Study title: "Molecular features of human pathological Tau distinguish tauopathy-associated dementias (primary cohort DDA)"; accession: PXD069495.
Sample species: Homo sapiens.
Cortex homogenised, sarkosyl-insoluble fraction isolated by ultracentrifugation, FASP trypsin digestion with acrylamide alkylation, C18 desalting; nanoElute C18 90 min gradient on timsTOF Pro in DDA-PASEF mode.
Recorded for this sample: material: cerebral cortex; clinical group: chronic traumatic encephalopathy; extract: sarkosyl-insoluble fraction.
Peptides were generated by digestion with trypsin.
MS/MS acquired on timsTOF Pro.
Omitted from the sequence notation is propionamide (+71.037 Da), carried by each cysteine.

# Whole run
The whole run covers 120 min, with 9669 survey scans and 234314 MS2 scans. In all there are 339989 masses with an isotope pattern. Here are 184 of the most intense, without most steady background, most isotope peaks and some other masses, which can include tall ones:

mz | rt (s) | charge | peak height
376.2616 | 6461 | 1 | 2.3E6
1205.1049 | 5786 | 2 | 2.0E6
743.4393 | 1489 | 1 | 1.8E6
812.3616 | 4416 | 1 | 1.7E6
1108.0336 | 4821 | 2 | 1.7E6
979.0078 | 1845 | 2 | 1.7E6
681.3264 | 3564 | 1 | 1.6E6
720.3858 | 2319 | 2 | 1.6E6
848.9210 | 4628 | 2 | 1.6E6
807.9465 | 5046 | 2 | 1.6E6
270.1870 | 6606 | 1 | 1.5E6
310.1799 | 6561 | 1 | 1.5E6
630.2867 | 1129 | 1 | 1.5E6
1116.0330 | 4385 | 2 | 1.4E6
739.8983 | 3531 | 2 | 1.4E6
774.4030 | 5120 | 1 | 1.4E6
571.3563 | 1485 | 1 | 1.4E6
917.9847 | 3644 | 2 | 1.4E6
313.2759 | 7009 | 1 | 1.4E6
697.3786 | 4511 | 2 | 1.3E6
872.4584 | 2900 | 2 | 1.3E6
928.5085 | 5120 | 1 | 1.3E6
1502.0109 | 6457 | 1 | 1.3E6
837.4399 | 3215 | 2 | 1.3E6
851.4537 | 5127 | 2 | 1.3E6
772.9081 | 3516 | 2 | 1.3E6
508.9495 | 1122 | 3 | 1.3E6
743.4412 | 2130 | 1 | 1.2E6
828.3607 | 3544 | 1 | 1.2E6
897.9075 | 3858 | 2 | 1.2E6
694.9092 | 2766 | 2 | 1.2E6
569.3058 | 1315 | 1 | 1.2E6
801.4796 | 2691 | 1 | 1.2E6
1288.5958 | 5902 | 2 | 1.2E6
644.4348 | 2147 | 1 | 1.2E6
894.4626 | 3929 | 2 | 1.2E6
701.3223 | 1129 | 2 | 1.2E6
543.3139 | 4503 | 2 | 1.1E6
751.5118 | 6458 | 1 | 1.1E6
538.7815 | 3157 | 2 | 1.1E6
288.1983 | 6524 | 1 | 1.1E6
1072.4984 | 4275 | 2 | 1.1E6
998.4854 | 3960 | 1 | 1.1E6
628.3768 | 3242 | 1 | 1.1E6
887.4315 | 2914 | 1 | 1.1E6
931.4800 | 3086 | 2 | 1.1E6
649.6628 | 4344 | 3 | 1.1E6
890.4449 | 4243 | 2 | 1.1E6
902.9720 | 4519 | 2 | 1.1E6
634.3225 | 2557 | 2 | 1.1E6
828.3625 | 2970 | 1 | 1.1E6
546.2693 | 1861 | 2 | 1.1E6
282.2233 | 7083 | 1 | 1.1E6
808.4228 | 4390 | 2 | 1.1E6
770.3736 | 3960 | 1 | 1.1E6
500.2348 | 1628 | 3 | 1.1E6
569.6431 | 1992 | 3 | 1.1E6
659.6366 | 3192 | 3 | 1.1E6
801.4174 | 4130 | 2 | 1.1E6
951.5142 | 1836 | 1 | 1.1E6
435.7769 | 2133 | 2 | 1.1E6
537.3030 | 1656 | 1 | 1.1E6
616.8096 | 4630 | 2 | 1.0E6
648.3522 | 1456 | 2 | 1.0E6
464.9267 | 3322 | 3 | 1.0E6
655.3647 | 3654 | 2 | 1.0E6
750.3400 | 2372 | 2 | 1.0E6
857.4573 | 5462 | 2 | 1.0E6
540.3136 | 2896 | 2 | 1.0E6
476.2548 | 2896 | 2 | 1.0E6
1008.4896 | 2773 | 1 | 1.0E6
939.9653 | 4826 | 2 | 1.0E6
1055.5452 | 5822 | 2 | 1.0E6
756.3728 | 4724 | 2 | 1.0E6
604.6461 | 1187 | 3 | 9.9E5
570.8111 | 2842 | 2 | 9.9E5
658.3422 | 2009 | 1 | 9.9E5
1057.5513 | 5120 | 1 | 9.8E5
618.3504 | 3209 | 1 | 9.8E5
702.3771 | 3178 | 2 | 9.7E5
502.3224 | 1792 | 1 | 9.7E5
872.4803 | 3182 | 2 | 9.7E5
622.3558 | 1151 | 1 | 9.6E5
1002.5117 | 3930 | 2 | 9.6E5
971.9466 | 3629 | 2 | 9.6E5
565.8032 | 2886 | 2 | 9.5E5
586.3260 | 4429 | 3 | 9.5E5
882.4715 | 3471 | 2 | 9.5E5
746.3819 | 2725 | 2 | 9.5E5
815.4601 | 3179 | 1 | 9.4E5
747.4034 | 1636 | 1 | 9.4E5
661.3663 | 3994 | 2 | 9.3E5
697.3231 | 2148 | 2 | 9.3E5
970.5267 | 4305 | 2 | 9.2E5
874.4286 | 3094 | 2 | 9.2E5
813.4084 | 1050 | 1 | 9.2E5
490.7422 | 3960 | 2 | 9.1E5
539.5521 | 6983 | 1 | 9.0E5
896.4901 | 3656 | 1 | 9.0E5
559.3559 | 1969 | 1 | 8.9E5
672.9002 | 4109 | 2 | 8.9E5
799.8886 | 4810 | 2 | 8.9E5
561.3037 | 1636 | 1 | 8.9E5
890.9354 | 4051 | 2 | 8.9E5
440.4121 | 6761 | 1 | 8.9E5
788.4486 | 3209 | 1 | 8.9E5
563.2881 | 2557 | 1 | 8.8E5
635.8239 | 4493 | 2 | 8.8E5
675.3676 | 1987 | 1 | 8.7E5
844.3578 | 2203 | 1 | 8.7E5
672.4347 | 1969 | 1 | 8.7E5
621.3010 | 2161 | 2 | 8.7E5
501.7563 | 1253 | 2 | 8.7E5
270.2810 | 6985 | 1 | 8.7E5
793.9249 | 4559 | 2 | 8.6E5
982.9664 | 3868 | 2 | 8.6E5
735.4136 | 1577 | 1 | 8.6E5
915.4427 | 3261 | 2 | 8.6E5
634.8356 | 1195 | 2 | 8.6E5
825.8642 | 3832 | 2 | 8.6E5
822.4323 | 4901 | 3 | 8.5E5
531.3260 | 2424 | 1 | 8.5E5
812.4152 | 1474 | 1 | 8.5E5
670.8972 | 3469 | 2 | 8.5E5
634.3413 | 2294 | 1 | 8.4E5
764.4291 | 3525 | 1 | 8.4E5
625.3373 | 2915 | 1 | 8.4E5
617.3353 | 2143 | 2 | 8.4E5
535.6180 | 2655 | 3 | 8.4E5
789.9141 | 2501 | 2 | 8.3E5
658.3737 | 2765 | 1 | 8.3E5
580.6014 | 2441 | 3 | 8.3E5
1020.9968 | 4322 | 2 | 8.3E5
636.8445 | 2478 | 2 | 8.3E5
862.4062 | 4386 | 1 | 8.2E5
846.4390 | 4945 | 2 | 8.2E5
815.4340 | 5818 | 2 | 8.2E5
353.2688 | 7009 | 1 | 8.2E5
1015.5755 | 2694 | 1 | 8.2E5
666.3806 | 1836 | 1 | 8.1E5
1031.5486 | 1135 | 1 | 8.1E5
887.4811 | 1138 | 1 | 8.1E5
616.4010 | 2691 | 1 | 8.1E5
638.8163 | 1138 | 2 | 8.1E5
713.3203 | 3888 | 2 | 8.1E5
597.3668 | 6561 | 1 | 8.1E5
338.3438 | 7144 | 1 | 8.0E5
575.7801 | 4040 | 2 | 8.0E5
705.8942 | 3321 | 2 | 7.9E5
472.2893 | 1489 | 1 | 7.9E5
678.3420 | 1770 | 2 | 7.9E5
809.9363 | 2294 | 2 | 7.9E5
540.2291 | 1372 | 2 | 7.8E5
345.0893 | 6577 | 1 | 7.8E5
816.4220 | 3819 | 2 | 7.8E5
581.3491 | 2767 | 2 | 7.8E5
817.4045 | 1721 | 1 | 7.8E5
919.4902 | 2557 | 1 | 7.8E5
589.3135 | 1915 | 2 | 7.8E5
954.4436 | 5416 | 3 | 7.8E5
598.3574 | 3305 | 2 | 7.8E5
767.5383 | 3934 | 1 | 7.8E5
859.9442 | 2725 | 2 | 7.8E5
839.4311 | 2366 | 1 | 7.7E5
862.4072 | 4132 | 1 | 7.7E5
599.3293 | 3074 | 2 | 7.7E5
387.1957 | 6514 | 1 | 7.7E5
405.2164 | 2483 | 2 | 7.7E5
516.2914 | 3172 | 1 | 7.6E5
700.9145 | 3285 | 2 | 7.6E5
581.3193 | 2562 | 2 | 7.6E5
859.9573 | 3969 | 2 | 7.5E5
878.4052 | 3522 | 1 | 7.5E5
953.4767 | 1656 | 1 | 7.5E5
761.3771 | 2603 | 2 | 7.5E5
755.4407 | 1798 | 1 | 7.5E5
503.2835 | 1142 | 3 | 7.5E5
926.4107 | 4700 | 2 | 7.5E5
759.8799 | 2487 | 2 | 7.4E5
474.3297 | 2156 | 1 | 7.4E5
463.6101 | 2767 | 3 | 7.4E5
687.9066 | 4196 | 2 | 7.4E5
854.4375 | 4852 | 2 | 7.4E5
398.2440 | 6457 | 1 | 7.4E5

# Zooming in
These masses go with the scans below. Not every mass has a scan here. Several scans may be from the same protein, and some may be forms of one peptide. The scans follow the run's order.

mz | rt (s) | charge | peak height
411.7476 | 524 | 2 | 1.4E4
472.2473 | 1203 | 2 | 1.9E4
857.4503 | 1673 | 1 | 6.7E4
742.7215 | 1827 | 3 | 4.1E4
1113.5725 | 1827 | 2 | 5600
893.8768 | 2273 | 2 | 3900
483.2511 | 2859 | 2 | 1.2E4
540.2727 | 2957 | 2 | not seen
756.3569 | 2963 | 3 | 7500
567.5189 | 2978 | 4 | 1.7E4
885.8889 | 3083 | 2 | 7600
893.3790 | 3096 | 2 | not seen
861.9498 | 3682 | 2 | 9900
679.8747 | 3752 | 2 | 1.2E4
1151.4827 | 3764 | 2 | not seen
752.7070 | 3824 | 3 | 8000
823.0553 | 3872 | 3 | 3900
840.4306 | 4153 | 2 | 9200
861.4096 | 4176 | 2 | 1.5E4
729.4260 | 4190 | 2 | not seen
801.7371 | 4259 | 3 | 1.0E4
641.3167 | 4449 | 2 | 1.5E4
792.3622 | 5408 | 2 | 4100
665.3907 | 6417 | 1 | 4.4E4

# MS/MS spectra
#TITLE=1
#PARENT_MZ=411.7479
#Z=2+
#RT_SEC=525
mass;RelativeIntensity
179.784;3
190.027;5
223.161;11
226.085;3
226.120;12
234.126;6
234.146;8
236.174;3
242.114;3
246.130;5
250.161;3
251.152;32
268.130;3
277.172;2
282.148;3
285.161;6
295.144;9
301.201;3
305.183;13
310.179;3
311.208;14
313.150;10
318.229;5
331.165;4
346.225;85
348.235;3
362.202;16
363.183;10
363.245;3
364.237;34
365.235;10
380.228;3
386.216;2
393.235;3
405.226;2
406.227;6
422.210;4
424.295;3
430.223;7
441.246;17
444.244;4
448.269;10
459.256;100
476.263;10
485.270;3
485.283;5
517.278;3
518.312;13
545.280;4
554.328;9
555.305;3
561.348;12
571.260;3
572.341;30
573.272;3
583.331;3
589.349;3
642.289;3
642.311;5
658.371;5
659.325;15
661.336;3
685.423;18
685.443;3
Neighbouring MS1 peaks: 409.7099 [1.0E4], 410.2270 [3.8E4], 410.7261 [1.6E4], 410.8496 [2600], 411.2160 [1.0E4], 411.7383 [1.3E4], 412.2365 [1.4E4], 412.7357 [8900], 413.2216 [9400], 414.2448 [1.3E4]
Top candidate: HLLPGASK (prob. 99%)
Fragment matches:
y2 +SK	234.146
y3 +A	305.183
y4 +G	362.202
y5 +P	459.256
y6 +L	572.341
y7 +L	685.423
b2 +HL	251.152
b3 +L	364.237
b5 +PG	518.312
b6 +A	589.349
y5-H2O	441.246
y6-H2O	554.328
y6-NH3	555.305
b3-H2O	346.225
b7-H2O	658.371
int PGA	226.120
int PGAS	313.150

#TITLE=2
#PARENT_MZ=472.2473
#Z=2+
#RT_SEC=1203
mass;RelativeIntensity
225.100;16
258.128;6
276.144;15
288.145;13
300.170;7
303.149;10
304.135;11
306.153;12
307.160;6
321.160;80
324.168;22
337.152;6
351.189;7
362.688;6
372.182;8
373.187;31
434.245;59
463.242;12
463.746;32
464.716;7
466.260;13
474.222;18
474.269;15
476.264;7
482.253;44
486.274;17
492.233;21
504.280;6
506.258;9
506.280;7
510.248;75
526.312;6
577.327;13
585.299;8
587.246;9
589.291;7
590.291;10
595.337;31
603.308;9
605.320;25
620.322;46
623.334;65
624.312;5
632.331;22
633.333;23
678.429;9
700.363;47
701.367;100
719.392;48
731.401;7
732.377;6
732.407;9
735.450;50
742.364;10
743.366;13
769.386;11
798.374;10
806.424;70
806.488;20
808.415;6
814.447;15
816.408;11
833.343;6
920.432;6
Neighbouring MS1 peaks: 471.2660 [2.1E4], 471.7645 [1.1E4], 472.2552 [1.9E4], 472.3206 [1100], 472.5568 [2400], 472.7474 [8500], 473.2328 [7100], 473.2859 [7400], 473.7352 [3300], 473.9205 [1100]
Top candidate: HSVWLCK (prob. 98%)
Fragment matches:
y2 +CK	321.160
y3 +L	434.245
y4 +W	620.322
y5 +V	719.392
y6 +S	806.424
b2 +HS	225.100
b3 +V	324.168
b4 +W	510.248
b5 +L	623.334
y2-H2O	303.149
y2-NH3	304.135
b3-H2O	306.153
b4-H2O	492.233
b5-H2O	605.320
a4	482.253
a5	595.337
precursor-H2O^2	463.242
int WL	300.170
int SVW	373.187
int WLC	474.222
int SVWL	486.274

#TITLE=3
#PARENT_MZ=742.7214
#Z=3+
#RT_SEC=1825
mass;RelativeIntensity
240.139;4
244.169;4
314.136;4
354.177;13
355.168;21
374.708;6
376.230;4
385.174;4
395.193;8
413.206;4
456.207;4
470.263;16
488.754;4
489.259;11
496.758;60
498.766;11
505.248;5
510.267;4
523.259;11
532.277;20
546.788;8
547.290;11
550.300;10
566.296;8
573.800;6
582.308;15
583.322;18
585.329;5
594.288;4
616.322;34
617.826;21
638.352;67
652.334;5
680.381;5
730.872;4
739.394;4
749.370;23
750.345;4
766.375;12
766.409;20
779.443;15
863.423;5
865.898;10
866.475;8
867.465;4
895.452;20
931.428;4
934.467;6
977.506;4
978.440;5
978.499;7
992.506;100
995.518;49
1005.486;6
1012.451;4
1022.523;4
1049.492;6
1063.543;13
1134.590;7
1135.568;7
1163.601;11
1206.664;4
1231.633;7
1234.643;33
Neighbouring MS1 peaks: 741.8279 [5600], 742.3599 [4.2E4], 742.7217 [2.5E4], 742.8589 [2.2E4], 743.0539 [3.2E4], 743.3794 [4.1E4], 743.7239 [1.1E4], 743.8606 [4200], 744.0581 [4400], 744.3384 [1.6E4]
Top candidate: TKPQQPVSEPAAPEQPAPEPK (prob. 99%)
Fragment matches:
y2 +PK	244.169
y4 +PE	470.263
y6 +PA	638.352
y7 +Q	766.409
y8 +E	895.452
y9 +P	992.506
y9^2	496.758
y10 +A	1063.543
y10^2	532.277
y11 +A	1134.590
y12 +P	1231.633
y12^2	616.322
b5	583.322
b6 +P	680.381
b7 +V	779.443
b8 +S	866.475
b9 +E	995.518
b10^2 +P	546.788
b11 +A	1163.601
b11^2	582.308
b12 +A	1234.643
b12^2	617.826
b14^2 +PE	730.872
y7-H2O^2	374.708
b5-NH3	566.296
b9-H2O	977.506
b9-NH3	978.499
b9-H2O^2	489.259
b11-NH3^2	573.800
int SEP	314.136
int PQQ	354.177
int SEPA	385.174
int PAPE	395.193
int PVSE	413.206
int PQQPV	550.300
int PAAPEQ	594.288

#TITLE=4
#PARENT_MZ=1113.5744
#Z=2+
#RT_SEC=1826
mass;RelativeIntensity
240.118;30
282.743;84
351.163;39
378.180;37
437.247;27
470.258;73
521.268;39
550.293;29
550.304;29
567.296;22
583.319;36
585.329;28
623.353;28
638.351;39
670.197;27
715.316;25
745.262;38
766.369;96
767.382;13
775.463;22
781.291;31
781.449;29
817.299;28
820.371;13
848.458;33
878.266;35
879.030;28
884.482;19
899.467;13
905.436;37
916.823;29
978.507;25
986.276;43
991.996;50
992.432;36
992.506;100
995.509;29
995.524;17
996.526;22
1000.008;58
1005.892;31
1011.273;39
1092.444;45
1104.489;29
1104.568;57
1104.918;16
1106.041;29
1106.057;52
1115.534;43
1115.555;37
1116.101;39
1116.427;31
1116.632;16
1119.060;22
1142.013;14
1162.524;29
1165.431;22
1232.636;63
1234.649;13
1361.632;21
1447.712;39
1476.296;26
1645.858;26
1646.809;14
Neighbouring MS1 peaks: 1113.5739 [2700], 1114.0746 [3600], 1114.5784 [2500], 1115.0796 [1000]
The same neutral mass as scan 3, in a different charge state and at about the same time. The peaks in common include scan 3's b5, b9, b12, y4, y6 and y9.
Top candidate: TKPQQPVSEPAAPEQPAPEPK (prob. 90%)
Fragment matches:
y4	470.258
y6 +PA	638.351
y9 +PEQ	992.506
y14	1447.712
b5	583.319
b9	995.509
b12 +PAA	1234.649
b19^2	991.996
b4-H2O	437.247
b8-H2O	848.458
precursor-H2O^2	1104.568

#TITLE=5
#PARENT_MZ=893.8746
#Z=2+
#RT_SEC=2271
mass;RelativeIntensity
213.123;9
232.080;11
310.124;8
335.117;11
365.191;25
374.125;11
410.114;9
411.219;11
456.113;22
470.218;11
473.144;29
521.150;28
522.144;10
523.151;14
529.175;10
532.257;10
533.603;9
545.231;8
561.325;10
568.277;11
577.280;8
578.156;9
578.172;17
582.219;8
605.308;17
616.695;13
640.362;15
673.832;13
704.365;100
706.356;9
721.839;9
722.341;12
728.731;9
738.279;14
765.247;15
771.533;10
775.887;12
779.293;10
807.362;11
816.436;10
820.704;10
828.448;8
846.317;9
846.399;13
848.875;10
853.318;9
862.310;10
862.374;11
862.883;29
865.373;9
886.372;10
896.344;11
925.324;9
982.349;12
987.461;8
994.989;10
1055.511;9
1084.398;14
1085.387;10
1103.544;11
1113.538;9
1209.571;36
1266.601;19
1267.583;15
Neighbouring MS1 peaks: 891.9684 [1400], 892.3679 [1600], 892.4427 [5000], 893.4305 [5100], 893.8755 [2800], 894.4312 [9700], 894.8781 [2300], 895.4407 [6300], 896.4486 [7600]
Top candidate: CGN(+0.98)CGPGYSTPLEAM(+15.99)K (prob. 65%); other (prob. 35%)
Fragment matches:
y3 +AM(+15.99)K	365.191
y6 +PLE	704.365
y9 +YST	1055.511
y11 +PG	1209.571
y12 +G	1266.601
b4	521.150
b5 +G	578.172
b9	982.349
y8-CH4SO	828.448

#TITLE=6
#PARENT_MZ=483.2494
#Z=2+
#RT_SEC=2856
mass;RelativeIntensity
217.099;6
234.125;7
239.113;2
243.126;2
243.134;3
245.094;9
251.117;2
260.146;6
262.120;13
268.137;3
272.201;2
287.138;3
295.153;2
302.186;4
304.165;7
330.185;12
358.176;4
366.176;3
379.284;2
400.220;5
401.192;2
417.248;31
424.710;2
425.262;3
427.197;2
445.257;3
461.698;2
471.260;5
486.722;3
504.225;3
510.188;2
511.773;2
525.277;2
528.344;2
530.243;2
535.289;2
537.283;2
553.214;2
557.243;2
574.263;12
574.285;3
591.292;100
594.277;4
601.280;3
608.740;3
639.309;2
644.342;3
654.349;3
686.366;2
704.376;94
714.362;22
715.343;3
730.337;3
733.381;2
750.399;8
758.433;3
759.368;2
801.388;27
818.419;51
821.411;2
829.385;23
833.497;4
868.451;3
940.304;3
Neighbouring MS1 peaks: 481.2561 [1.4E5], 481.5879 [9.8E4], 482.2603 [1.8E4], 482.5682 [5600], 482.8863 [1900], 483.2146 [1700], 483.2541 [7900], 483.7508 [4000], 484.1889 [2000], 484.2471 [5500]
Top candidate: FNICLER (prob. 99%)
Fragment matches:
y2 +ER	304.165
y3 +L	417.248
y4 +C	591.292
y5 +I	704.376
y6 +N	818.419
b2 +FN	262.120
y2-NH3	287.138
y3-NH3	400.220
y4-NH3	574.263
y5-H2O	686.366
y6-NH3	801.388
b2-NH3	245.094
b3-NH3	358.176
a2	234.125
int LE	243.134

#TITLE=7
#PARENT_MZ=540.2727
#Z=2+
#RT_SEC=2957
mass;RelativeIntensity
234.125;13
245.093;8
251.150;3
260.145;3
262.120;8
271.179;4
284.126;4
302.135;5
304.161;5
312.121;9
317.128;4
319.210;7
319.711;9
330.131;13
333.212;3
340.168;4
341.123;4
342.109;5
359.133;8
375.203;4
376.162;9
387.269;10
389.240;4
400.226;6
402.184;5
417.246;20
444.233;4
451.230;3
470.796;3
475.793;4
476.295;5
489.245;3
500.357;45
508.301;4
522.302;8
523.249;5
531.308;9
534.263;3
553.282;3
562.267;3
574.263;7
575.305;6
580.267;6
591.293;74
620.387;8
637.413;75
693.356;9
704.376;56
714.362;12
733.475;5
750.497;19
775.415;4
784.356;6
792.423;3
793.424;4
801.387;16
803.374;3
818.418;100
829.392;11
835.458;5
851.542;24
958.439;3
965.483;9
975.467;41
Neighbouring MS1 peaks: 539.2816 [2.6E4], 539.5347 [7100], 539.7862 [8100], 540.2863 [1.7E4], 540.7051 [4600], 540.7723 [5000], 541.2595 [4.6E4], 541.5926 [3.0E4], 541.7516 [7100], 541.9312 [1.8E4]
Relative to scan 6, the neutral mass is about 114.05 Da heavier. The peaks in common include that scan's y2, y3, y4, y5 and y6. Shifted by that mass: that scan's b2 to 376.162 (b3 here).
Top candidate: NFNICLER (prob. 99%)
Fragment matches:
y2 +ER	304.161
y3 +L	417.246
y4 +C	591.293
y5 +I	704.376
y6 +N	818.418
y7 +F	965.483
b2 +NF	262.120
b3 +N	376.162
b4 +I	489.245
y4-NH3	574.263
y6-NH3	801.387
b2-NH3	245.093
b3-NH3	359.133
a2	234.125
int FNI	375.203

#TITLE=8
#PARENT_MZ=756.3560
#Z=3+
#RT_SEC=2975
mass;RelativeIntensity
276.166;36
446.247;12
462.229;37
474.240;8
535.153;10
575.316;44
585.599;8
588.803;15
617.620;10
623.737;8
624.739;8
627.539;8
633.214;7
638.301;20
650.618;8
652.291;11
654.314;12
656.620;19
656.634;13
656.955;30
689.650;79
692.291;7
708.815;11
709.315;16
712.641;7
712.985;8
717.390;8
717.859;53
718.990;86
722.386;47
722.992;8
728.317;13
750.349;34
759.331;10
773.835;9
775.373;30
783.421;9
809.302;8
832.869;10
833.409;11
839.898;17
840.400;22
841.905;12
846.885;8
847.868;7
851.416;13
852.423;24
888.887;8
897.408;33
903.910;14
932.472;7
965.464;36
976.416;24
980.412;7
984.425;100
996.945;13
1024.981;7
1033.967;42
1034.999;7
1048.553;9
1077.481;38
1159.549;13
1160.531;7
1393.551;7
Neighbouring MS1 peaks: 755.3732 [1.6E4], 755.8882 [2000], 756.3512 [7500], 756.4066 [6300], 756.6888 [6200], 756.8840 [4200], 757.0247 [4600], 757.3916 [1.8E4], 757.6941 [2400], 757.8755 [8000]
Top candidate: ISVCDEDKFGHNEFIGETR (prob. 99%)
Fragment matches:
y2 +TR	276.166
y4 +GE	462.229
y5 +I	575.316
y6 +F	722.386
y7 +E	851.416
y8 +N	965.464
y10 +GH	1159.549
y12^2 +KF	717.859
y13^2 +D	775.373
y14^2 +E	839.898
y15^2 +D	897.408
y16^2 +C	984.425
y16^3	656.620
y17^2 +V	1033.967
y17^3	689.650
y18^2 +S	1077.481
b4	474.240
b12^2	708.815
y7-H2O	833.409
y15-NH3^2	888.887
a4	446.247
precursor-H2O^3	750.349
y16^3+i	656.955
b12^2+i	709.315
y14^2+i	840.400

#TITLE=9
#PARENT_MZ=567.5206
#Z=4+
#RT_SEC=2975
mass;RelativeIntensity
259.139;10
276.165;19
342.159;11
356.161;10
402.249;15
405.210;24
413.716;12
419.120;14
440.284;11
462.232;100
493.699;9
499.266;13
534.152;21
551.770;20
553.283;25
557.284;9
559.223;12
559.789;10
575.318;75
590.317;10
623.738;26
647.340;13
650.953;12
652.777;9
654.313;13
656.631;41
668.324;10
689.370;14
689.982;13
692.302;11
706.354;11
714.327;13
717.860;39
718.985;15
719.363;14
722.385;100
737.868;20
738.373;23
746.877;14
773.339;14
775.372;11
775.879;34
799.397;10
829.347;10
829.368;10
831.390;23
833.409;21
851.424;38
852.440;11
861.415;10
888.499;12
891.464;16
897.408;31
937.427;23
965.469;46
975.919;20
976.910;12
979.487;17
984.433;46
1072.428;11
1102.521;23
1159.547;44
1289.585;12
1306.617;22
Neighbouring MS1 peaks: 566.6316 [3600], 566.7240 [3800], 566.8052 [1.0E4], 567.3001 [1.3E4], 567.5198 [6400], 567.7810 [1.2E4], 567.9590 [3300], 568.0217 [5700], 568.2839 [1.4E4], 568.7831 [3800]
Same neutral mass as scan 8, in a different charge state and at about the same time. Recurring here: that scan's y7, y8, y10, y12^2, y13^2, y15^2, y16^2 and y16^3.
Top candidate: ISVCDEDKFGHNEFIGETR (prob. 99%)
Fragment matches:
y2 +TR	276.165
y3 +E	405.210
y4 +G	462.232
y5 +I	575.318
y6 +F	722.385
y7 +E	851.424
y8 +N	965.469
y9 +H	1102.521
y9^2	551.770
y10 +G	1159.547
y11 +F	1306.617
y12^2 +K	717.860
y13^2 +D	775.372
y15^2 +DE	897.408
y16^2 +C	984.433
y16^3	656.631
b13^2	773.339
y2-NH3	259.139
y7-H2O	833.409
y11-NH3	1289.585
y14-NH3^2	831.390
y16-NH3^2	975.919
int FGH	342.159
int CDE	419.120
int CDED	534.152

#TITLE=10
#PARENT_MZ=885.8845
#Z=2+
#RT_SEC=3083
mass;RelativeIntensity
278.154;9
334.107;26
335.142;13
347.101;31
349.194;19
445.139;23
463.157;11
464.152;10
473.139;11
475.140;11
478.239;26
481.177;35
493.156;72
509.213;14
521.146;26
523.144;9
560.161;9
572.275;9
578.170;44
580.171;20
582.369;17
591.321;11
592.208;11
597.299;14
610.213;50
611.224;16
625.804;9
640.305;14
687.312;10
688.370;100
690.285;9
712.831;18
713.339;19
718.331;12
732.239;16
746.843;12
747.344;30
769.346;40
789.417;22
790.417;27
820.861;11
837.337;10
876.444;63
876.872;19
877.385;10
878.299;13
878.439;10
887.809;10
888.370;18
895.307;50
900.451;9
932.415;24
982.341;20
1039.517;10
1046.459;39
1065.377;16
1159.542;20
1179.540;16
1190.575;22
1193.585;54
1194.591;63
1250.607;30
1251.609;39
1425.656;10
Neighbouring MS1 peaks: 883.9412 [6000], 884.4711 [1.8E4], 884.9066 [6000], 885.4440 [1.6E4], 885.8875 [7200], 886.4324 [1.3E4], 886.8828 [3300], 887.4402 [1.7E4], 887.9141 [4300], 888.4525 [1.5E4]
Top candidate: CGN(+0.98)CGPGYSTPLEAMK (prob. 98%)
Fragment matches:
y2 +MK	278.154
y3 +A	349.194
y4 +E	478.239
y5 +L	591.321
y6 +P	688.370
y7 +T	789.417
y8 +S	876.444
y9 +Y	1039.517
y11 +PG	1193.585
y11^2	597.299
y12 +G	1250.607
y12^2	625.804
y13^2 +C	712.831
b3 +CGN(+0.98)	347.101
b4 +C	521.146
b5 +G	578.170
b7 +PG	732.239
b8 +Y	895.307
b9 +S	982.341
b5-H2O	560.161
b10-H2O	1065.377
a4	493.156
precursor-H2O^2	876.872
y13^2+i	713.339
y11+i	1194.591
y12+i	1251.609

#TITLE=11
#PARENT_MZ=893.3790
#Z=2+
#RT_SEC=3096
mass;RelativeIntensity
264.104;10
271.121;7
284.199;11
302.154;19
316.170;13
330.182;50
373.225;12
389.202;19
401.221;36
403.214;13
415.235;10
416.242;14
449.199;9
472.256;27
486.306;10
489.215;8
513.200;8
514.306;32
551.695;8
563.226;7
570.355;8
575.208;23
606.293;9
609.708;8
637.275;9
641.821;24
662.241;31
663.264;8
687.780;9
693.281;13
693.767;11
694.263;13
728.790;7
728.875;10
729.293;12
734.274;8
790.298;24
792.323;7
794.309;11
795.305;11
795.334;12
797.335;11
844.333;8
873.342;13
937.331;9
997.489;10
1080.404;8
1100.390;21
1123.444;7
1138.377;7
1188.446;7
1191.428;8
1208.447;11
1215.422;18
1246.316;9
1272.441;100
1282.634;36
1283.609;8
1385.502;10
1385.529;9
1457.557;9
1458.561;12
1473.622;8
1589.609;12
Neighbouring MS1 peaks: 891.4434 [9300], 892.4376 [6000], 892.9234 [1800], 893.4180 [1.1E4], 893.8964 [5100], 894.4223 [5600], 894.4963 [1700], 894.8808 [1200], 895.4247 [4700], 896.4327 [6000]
Top candidate: VVMALGDYM(+15.99)GASCHAC (prob. 99%)
Fragment matches:
y2 +AC	264.104
y4 +CH	575.208
y5 +S	662.241
y7 +GA	790.298
y8 +M(+15.99)	937.331
y9 +Y	1100.390
y10 +D	1215.422
y11 +G	1272.441
y12 +L	1385.529
y13^2 +A	728.790
y14^2 +M	794.309
b3 +VVM	330.182
b4 +A	401.221
b5 +L	514.306
b15^2	797.335
y11-CH4SO	1208.447
a4	373.225
int VMA	302.154
int MAL	316.170
int VMAL	415.235
int LGDY	449.199
y13^2+i	729.293

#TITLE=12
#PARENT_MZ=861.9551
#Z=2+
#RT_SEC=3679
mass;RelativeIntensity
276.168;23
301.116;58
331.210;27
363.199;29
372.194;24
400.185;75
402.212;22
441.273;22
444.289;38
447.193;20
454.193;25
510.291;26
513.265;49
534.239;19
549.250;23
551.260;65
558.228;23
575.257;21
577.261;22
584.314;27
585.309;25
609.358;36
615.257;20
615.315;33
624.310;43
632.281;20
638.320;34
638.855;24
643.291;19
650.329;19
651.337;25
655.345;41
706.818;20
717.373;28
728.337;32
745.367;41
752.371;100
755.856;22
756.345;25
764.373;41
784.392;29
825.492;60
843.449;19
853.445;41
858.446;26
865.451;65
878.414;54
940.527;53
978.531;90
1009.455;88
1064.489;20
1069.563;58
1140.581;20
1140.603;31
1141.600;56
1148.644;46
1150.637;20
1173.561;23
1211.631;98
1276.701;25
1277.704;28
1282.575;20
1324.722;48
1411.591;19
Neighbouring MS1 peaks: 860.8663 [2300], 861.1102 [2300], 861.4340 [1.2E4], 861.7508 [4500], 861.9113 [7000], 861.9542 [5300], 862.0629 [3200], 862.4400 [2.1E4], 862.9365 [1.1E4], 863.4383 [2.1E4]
Top candidate: FNGQQGIIIQNFSTR (prob. 99%)
Fragment matches:
y2 +TR	276.168
y3 +S	363.199
y5 +NF	624.310
y6 +Q	752.371
y7 +I	865.451
y8 +I	978.531
y10 +GI	1148.644
y11 +Q	1276.701
y11^2	638.855
b4	447.193
b5 +Q	575.257
b6 +G	632.281
b7 +I	745.367
b8 +I	858.446
b5-NH3	558.228
b6-NH3	615.257
b7-NH3	728.337
a7	717.373
precursor-NH3^2	853.445
y11+i	1277.704

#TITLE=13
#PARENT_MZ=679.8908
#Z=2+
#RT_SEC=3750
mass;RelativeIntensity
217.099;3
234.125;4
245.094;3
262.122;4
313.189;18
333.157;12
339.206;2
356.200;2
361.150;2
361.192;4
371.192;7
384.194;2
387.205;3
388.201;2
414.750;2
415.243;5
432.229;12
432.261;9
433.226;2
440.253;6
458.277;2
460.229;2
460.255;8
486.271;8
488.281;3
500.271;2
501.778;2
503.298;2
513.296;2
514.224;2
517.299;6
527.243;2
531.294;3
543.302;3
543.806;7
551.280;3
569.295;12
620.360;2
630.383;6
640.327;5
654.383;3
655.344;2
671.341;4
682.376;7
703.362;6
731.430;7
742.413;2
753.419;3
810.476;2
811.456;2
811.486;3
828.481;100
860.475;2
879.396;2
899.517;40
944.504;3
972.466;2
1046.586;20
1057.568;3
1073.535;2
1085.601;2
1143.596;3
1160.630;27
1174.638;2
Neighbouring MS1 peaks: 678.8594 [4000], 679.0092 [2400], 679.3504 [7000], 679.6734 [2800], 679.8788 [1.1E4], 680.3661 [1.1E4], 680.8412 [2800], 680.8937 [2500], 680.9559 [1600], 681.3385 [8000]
Top candidate: VVNFAPTIQEIK (prob. 99%)
Fragment matches:
y4	517.299
y5 +I	630.383
y6 +T	731.430
y7 +P	828.481
y7^2	414.750
y8 +A	899.517
y9 +F	1046.586
y10 +N	1160.630
b3 +VVN	313.189
b4 +F	460.255
b5 +A	531.294
y4-NH3	500.271
y7-H2O	810.476
y7-NH3	811.456
y10-NH3	1143.596
a4	432.261
a5	503.298
int NFA	333.157
int IQE	371.192
int PTIQ	440.253
int PTIQE	569.295
int PTIQEI	682.376

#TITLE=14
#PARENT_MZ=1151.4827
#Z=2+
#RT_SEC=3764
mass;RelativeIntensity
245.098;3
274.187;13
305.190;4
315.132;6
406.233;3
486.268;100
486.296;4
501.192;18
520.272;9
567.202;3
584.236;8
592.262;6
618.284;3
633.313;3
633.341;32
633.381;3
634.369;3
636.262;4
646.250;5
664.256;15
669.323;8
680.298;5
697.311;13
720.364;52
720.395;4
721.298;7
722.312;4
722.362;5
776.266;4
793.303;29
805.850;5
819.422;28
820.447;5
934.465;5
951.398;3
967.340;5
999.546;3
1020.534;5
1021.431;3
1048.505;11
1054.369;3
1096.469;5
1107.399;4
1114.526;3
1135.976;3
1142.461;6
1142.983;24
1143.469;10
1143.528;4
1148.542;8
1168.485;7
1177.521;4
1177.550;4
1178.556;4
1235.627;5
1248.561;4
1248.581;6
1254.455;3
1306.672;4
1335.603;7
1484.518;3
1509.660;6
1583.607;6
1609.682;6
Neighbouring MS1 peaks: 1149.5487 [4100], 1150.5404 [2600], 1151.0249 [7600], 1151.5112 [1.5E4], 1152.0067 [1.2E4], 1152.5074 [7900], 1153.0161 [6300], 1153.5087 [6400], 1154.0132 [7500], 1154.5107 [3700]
Top candidate: DQAGEYECSAENDVSFPDVR (prob. 99%)
Fragment matches:
y2 +VR	274.187
y4 +PD	486.268
y5 +F	633.341
y6 +S	720.364
y7 +V	819.422
y8 +D	934.465
y9 +N	1048.505
y10 +E	1177.550
y11 +A	1248.581
y12 +S	1335.603
y13 +C	1509.660
b3 +DQA	315.132
b5 +GE	501.192
b6 +Y	664.256
b7 +E	793.303
b8 +C	967.340
b9 +S	1054.369
b11 +AE	1254.455
y18-NH3^2	1021.431
b6-H2O	646.250
b7-NH3	776.266
b10-H2O	1107.399
a6	636.262
precursor-H2O^2	1142.461
precursor-NH3^2	1142.983
y10+i	1178.556
Likely interfering peptide: DEAIYECTATNSLGEINTSAK/2 at m/z 1151.03, with y5 520.272, b5 592.262, b6 721.298, b10 1168.485

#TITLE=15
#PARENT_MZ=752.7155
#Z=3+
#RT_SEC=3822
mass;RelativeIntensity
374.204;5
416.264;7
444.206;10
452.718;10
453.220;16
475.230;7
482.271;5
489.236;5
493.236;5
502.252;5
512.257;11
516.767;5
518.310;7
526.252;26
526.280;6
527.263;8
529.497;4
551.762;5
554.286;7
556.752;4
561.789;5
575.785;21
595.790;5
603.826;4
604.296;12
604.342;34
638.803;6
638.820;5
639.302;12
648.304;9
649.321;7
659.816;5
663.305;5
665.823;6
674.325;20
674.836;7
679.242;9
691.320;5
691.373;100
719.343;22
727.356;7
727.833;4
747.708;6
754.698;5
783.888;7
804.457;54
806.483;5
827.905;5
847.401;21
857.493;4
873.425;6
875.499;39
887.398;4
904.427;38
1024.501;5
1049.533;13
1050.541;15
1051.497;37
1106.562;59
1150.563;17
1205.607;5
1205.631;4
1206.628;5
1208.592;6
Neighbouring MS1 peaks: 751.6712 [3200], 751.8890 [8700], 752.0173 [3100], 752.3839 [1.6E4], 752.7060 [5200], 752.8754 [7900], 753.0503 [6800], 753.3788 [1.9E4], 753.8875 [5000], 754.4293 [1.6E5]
Top candidate: LHNPDAAQGFVGCALSSTIQR (prob. 99%)
Fragment matches:
y3 +IQR	416.264
y5 +ST	604.342
y6 +S	691.373
y7 +L	804.457
y8 +A	875.499
y9 +C	1049.533
y10 +G	1106.562
y11 +V	1205.631
b6	648.304
b7 +A	719.343
b8 +Q	847.401
b9 +G	904.427
b9^2	452.718
b10 +F	1051.497
b10^2	526.252
b11 +V	1150.563
b11^2	575.785
b12^2 +G	604.296
b13^2 +C	691.320
b9-NH3	887.398
b9-NH3^2	444.206
y9+i	1050.541
y11+i	1206.628

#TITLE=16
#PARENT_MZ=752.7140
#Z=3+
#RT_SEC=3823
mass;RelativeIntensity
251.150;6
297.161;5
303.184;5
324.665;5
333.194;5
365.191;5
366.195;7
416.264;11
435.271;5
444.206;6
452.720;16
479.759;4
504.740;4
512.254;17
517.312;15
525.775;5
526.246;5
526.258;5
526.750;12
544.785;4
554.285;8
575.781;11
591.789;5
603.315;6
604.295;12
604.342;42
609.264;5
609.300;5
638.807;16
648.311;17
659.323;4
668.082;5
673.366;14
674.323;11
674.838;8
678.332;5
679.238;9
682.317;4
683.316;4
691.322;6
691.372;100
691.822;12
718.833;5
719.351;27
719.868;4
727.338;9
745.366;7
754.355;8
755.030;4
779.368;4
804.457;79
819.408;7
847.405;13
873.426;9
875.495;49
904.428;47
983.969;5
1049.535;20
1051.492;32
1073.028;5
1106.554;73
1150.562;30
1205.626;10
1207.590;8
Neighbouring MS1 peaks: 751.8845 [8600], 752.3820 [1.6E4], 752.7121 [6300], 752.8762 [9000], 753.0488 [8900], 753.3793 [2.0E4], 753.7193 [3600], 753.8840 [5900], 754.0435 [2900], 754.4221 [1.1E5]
Same precursor as scan 15 and at about the same time. Recurring here: scan 15's y3, y5, y6, y7, y8, y9, y10 and y11.
Top candidate: LHNPDAAQGFVGCALSSTIQR (prob. 99%)
Fragment matches:
y3 +IQR	416.264
y4 +T	517.312
y5 +S	604.342
y6 +S	691.372
y7 +L	804.457
y8 +A	875.495
y9 +C	1049.535
y10 +G	1106.554
y11 +V	1205.626
y11^2	603.315
b2 +LH	251.150
b3 +N	365.191
b6 +PDA	648.311
b7 +A	719.351
b8 +Q	847.405
b9 +G	904.428
b9^2	452.720
b10 +F	1051.492
b10^2	526.246
b11 +V	1150.562
b11^2	575.781
b12 +G	1207.590
b12^2	604.295
b13^2 +C	691.322
y6-H2O	673.366
y10-H2O^2	544.785
b9-NH3^2	444.206
b13-H2O^2	682.317
a8	819.408

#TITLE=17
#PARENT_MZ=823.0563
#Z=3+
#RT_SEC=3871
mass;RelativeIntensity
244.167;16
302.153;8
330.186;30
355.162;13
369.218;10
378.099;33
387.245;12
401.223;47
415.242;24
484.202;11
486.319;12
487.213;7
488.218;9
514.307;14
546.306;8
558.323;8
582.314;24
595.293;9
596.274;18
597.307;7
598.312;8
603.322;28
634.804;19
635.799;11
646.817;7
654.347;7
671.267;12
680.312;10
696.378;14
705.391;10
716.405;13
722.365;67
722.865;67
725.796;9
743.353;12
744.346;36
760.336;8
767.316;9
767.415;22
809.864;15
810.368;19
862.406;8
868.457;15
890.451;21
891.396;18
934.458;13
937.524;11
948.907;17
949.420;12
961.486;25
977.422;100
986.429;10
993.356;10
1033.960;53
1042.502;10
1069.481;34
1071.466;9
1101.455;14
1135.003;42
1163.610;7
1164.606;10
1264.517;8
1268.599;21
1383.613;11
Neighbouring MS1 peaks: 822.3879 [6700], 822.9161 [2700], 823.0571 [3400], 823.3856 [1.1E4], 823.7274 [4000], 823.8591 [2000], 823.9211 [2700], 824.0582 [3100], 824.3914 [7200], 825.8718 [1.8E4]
Against scan 11, the neutral mass is about 681.40 Da heavier. Shared peaks include that scan's b3, b4 and b5. Shifted by that mass, divided by the ion's charge: scan 11's y13^2 to 1069.481 (y20^2 here), y14^2 to 1135.003 (y21^2 here).
Top candidate: VVMALGDYMGASCHACIGGTNVR (prob. 99%)
Fragment matches:
y5	546.306
y6 +G	603.322
y7 +I	716.405
y8 +C	890.451
y9 +A	961.486
y12^2 +SCH	680.312
y14^2 +GA	744.346
y15^2 +M	809.864
y16^2 +Y	891.396
y17^2 +D	948.907
y18^2 +G	977.422
y19^2 +L	1033.960
y20^2 +A	1069.481
y21^2 +M	1135.003
b3 +VVM	330.186
b4 +A	401.223
b5 +L	514.307
int VMA	302.153
y15^2+i	810.368
Likely interfering peptide: M(+15.99)DDPECYFNSLPK/2 at m/z 823.35, with y2 244.167, b3 378.099, y5 558.323, y6 705.391, y7 868.457, y8 1042.502, y10 1268.599

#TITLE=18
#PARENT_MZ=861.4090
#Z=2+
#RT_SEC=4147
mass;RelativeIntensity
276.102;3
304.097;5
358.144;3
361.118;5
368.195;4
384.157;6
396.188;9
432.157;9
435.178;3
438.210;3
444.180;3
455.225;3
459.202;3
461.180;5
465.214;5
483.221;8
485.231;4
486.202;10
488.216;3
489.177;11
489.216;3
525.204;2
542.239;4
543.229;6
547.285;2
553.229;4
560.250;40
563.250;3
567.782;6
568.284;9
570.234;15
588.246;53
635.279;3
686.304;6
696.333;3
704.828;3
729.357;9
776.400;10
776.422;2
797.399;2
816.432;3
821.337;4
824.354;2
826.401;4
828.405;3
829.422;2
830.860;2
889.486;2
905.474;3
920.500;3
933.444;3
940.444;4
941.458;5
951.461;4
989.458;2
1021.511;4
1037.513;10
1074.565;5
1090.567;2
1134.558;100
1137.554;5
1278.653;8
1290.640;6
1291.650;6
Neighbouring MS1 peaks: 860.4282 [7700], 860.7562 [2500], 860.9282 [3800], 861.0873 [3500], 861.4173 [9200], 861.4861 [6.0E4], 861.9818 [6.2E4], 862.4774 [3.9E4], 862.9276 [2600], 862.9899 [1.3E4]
Top candidate: CEGAGVPPPAFEWYK (prob. 99%)
Fragment matches:
y8	1037.513
y9 +P	1134.558
y9^2	567.782
y11 +GV	1290.640
b2 +CE	304.097
b3 +G	361.118
b4 +A	432.157
b5 +G	489.177
b6 +V	588.246
b6-H2O	570.234
a2	276.102
a5	461.180
a6	560.250
y11+i	1291.650

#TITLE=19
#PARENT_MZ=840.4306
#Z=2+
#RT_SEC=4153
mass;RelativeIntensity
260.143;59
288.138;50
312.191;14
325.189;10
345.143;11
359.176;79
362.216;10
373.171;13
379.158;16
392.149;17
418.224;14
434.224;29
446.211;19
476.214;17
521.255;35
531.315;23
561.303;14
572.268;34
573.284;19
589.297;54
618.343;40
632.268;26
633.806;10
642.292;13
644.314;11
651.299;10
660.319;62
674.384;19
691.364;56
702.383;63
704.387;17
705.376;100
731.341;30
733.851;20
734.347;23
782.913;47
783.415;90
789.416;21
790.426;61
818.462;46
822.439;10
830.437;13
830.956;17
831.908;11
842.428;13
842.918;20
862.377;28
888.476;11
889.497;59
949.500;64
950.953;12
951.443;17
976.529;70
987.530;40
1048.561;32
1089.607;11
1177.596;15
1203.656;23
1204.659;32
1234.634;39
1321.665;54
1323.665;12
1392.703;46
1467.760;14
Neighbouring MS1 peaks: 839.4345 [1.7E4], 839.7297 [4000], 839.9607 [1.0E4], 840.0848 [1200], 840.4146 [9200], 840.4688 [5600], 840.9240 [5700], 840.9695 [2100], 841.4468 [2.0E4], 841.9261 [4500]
Top candidate: CLASGEVMISSLGDVK (prob. 99%)
Fragment matches:
y4	418.224
y5 +L	531.315
y6 +S	618.343
y7 +S	705.376
y8 +I	818.462
y9 +M	949.500
y10 +V	1048.561
y11 +E	1177.596
y12 +G	1234.634
y13 +S	1321.665
y14 +A	1392.703
b2 +CL	288.138
b3 +A	359.176
b4 +S	446.211
b6 +GE	632.268
b7 +V	731.341
b8 +M	862.377
a2	260.143
precursor-NH3^2	831.908
int ASGE	345.143
int SGEV	373.171

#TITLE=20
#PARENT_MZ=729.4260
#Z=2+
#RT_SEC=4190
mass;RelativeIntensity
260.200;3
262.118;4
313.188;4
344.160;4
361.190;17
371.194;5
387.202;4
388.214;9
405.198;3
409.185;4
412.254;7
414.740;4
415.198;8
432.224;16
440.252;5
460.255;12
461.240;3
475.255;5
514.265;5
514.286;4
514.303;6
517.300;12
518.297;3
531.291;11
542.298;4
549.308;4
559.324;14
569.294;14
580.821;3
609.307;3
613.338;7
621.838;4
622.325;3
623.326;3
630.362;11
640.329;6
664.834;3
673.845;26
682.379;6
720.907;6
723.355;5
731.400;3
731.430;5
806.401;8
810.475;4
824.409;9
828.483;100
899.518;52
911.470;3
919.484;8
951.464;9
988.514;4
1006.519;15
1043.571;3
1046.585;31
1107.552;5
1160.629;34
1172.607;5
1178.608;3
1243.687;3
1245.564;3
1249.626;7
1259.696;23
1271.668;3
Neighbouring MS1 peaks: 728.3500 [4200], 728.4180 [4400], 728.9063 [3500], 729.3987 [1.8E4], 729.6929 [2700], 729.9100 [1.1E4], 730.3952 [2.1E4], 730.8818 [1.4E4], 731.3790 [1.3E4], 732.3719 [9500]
Against scan 13, this peptide measures about 99.07 Da heavier. Shared peaks include scan 13's y4, y6, y7, y7^2, y8, y9 and y10. Shifted by that mass: that scan's b3 to 412.254 (b4 here), b4 to 559.324 (b5 here), b5 to 630.362 (b6 here).
Top candidate: VVVNFAPTIQEIK (prob. 99%)
Fragment matches:
y2 +IK	260.200
y4 +QE	517.300
y6 +TI	731.430
y7 +P	828.483
y7^2	414.740
y8 +A	899.518
y9 +F	1046.585
y10 +N	1160.629
y10^2	580.821
y11 +V	1259.696
b4	412.254
b5 +F	559.324
b6 +A	630.362
y7-H2O	810.475
y11-NH3^2	621.838
b5-NH3	542.298
b6-NH3	613.338
precursor-NH3^2	720.907
int NF	262.118
int VVN	313.188
int VNF	361.190
int IQE	371.194
int VNFA	432.224
int PTIQ	440.252
int VVNF	460.255
int PTIQE	569.294
int PTIQEI	682.379

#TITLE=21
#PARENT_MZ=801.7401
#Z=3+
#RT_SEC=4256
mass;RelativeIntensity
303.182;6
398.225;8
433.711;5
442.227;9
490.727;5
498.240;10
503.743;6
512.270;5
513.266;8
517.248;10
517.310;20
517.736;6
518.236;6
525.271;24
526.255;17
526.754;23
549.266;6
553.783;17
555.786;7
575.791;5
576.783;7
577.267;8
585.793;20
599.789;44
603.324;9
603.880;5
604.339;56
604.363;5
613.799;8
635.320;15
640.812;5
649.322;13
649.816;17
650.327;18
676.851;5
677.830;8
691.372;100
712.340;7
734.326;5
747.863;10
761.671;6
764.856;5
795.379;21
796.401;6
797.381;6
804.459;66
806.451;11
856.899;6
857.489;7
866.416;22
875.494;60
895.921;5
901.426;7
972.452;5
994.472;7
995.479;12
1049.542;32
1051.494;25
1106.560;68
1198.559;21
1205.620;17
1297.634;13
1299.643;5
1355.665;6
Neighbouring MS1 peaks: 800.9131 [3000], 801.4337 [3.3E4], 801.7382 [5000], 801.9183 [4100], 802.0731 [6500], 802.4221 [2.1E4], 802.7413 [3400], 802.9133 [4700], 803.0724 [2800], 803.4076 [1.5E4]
Against scan 15, the neutral mass is about 147.07 Da heavier. The peaks in common include scan 15's y5, y6, y7, y8, y9, y10 and y11. Moved by the same mass, divided by the ion's charge: scan 15's b6 to 795.379 (b7 here), b7 to 866.416 (b8 here), b8 to 994.472 (b9 here), b9 to 1051.494 (b10 here), b9^2 to 526.255 (b10^2 here).
Top candidate: FLHNPDAAQGFVGCALSSTIQR (prob. 99%)
Fragment matches:
y2 +QR	303.182
y4 +TI	517.310
y5 +S	604.339
y6 +S	691.372
y7 +L	804.459
y8 +A	875.494
y9 +C	1049.542
y9^2	525.271
y10 +G	1106.560
y10^2	553.783
y11 +V	1205.620
y11^2	603.324
y12^2 +F	676.851
b3 +FLH	398.225
b4 +N	512.270
b7 +PDA	795.379
b8 +A	866.416
b8^2	433.711
b9 +Q	994.472
b10 +G	1051.494
b10^2	526.255
b11 +F	1198.559
b11^2	599.789
b12 +V	1297.634
b12^2	649.322
b13^2 +G	677.830
b14^2 +C	764.856
b16^2 +AL	856.899
y8-H2O	857.489
y15-NH3^2	796.401
b10-H2O^2	517.248
b10-NH3^2	517.736
b12-NH3^2	640.812
b10-NH3^2+i	518.236

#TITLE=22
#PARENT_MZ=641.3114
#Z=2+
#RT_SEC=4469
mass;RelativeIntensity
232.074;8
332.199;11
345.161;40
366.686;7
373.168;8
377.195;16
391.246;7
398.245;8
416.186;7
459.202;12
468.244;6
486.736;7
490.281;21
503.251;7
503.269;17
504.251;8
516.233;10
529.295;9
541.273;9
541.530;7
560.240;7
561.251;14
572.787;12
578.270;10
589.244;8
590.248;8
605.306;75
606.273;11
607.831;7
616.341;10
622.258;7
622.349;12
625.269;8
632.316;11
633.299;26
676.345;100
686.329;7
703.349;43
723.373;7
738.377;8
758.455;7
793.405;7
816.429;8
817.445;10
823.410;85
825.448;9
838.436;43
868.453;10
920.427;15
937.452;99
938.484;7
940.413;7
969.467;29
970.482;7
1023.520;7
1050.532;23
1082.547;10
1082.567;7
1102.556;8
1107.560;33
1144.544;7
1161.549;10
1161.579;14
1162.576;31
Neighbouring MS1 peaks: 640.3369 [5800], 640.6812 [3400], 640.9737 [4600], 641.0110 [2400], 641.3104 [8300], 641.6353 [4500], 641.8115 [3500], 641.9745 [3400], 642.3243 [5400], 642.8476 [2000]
Top candidate: CGLNFADLMAR (prob. 99%)
Fragment matches:
y3 +MAR	377.195
y4 +L	490.281
y5 +D	605.306
y6 +A	676.345
y7 +F	823.410
y8 +N	937.452
y9 +L	1050.532
y10 +G	1107.560
b2 +CG	232.074
b3 +L	345.161
b4 +N	459.202
b5 +F	606.273
y8-NH3	920.427
b5-NH3	589.244
a5	578.270

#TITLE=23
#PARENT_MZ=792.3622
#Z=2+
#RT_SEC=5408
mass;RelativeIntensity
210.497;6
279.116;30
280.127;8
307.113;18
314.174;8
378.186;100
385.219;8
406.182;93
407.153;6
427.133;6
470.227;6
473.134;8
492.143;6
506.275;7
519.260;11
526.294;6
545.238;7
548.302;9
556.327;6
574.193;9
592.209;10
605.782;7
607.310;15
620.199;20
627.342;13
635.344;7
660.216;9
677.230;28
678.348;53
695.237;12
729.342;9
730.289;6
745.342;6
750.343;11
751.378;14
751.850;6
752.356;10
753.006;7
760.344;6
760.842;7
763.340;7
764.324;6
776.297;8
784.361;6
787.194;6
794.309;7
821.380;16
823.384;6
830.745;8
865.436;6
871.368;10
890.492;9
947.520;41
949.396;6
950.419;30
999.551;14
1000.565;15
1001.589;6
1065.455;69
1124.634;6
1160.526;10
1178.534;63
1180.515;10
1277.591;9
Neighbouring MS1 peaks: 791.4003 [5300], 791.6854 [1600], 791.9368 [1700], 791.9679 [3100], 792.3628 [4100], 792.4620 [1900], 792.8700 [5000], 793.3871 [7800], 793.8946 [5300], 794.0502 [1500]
Top candidate: (+27.99)-MFVLDEADEMLSR (prob. 85%); other (prob. 15%)
Fragment matches:
y4	506.275
y6 +DE	750.343
y7 +A	821.380
y8 +E	950.419
y9 +D	1065.455
y10 +L	1178.534
y11 +V	1277.591
b2 +(+27.99)-MF	307.113
b3 +V	406.182
b4 +L	519.260
b6 +DE	763.340
b8 +AD	949.396
y10-H2O	1160.526
a2	279.116
a3	378.186

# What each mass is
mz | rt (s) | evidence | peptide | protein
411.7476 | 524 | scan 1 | HLLPGASK | RPH3A (or a close relative)
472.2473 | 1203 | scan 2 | HSVWLCK | RPH3A
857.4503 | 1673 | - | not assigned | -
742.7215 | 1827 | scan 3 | TKPQQPVSEPAAPEQPAPEPK | RPH3A
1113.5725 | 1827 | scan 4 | TKPQQPVSEPAAPEQPAPEPK | RPH3A
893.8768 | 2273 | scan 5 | CGN(+0.98)CGPGYSTPLEAM(+15.99)K (uncertain) | SELENBP1, if the peptide is right
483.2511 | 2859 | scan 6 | FNICLER | RPH3A (or a close relative)
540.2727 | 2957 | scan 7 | NFNICLER | RPH3A
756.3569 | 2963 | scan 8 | ISVCDEDKFGHNEFIGETR | RPH3A
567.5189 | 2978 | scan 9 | ISVCDEDKFGHNEFIGETR | RPH3A
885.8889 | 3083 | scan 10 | CGN(+0.98)CGPGYSTPLEAMK | SELENBP1
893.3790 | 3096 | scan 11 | VVMALGDYM(+15.99)GASCHAC | EIF4A1
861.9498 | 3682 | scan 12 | FNGQQGIIIQNFSTR | NEGR1
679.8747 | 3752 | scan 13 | VVNFAPTIQEIK | NEGR1
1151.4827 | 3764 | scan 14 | DQAGEYECSAENDVSFPDVR | NEGR1
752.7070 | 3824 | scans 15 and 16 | LHNPDAAQGFVGCALSSTIQR | SELENBP1
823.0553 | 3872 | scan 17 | VVMALGDYMGASCHACIGGTNVR | EIF4A1
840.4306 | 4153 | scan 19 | CLASGEVMISSLGDVK | SELENBP1
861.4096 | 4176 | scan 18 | CEGAGVPPPAFEWYK | NEGR1
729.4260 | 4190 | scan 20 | VVVNFAPTIQEIK | NEGR1
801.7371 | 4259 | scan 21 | FLHNPDAAQGFVGCALSSTIQR | SELENBP1
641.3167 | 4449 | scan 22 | CGLNFADLMAR | VAT1
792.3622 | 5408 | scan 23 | (+27.99)-MFVLDEADEMLSR | EIF4A1 (or a close relative)
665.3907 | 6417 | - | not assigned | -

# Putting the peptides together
- Scans 1, 2, 3, 4, 6, 7, 8 and 9: 6 peptides of Rabphilin-3A (RPH3A, Q9Y2J0). These scans cover residues 135-141, 175-195, 435-442, 480-498 and 511-518 of its 694 residues. 2 of the peptides could also come from a close relative.
- Scans 10, 15, 16, 19 and 21: 4 peptides of Methanethiol oxidase (SELENBP1, Q13228). These scans cover residues 5-20, 141-156 and 255-276 of its 472 residues. Scan 5 may belong here too.
- Scans 11, 17 and 23: 3 peptides of Eukaryotic initiation factor 4A-I (EIF4A1, P60842). These scans cover residues 119-141 and 178-190 of its 406 residues. 1 of the peptides could also come from a close relative.
- Scans 12, 13, 14, 18 and 20: 5 peptides of Neuronal growth regulator 1 (NEGR1, Q7Z3B1). These scans cover residues 196-215, 219-231, 245-259 and 265-279 of its 354 residues.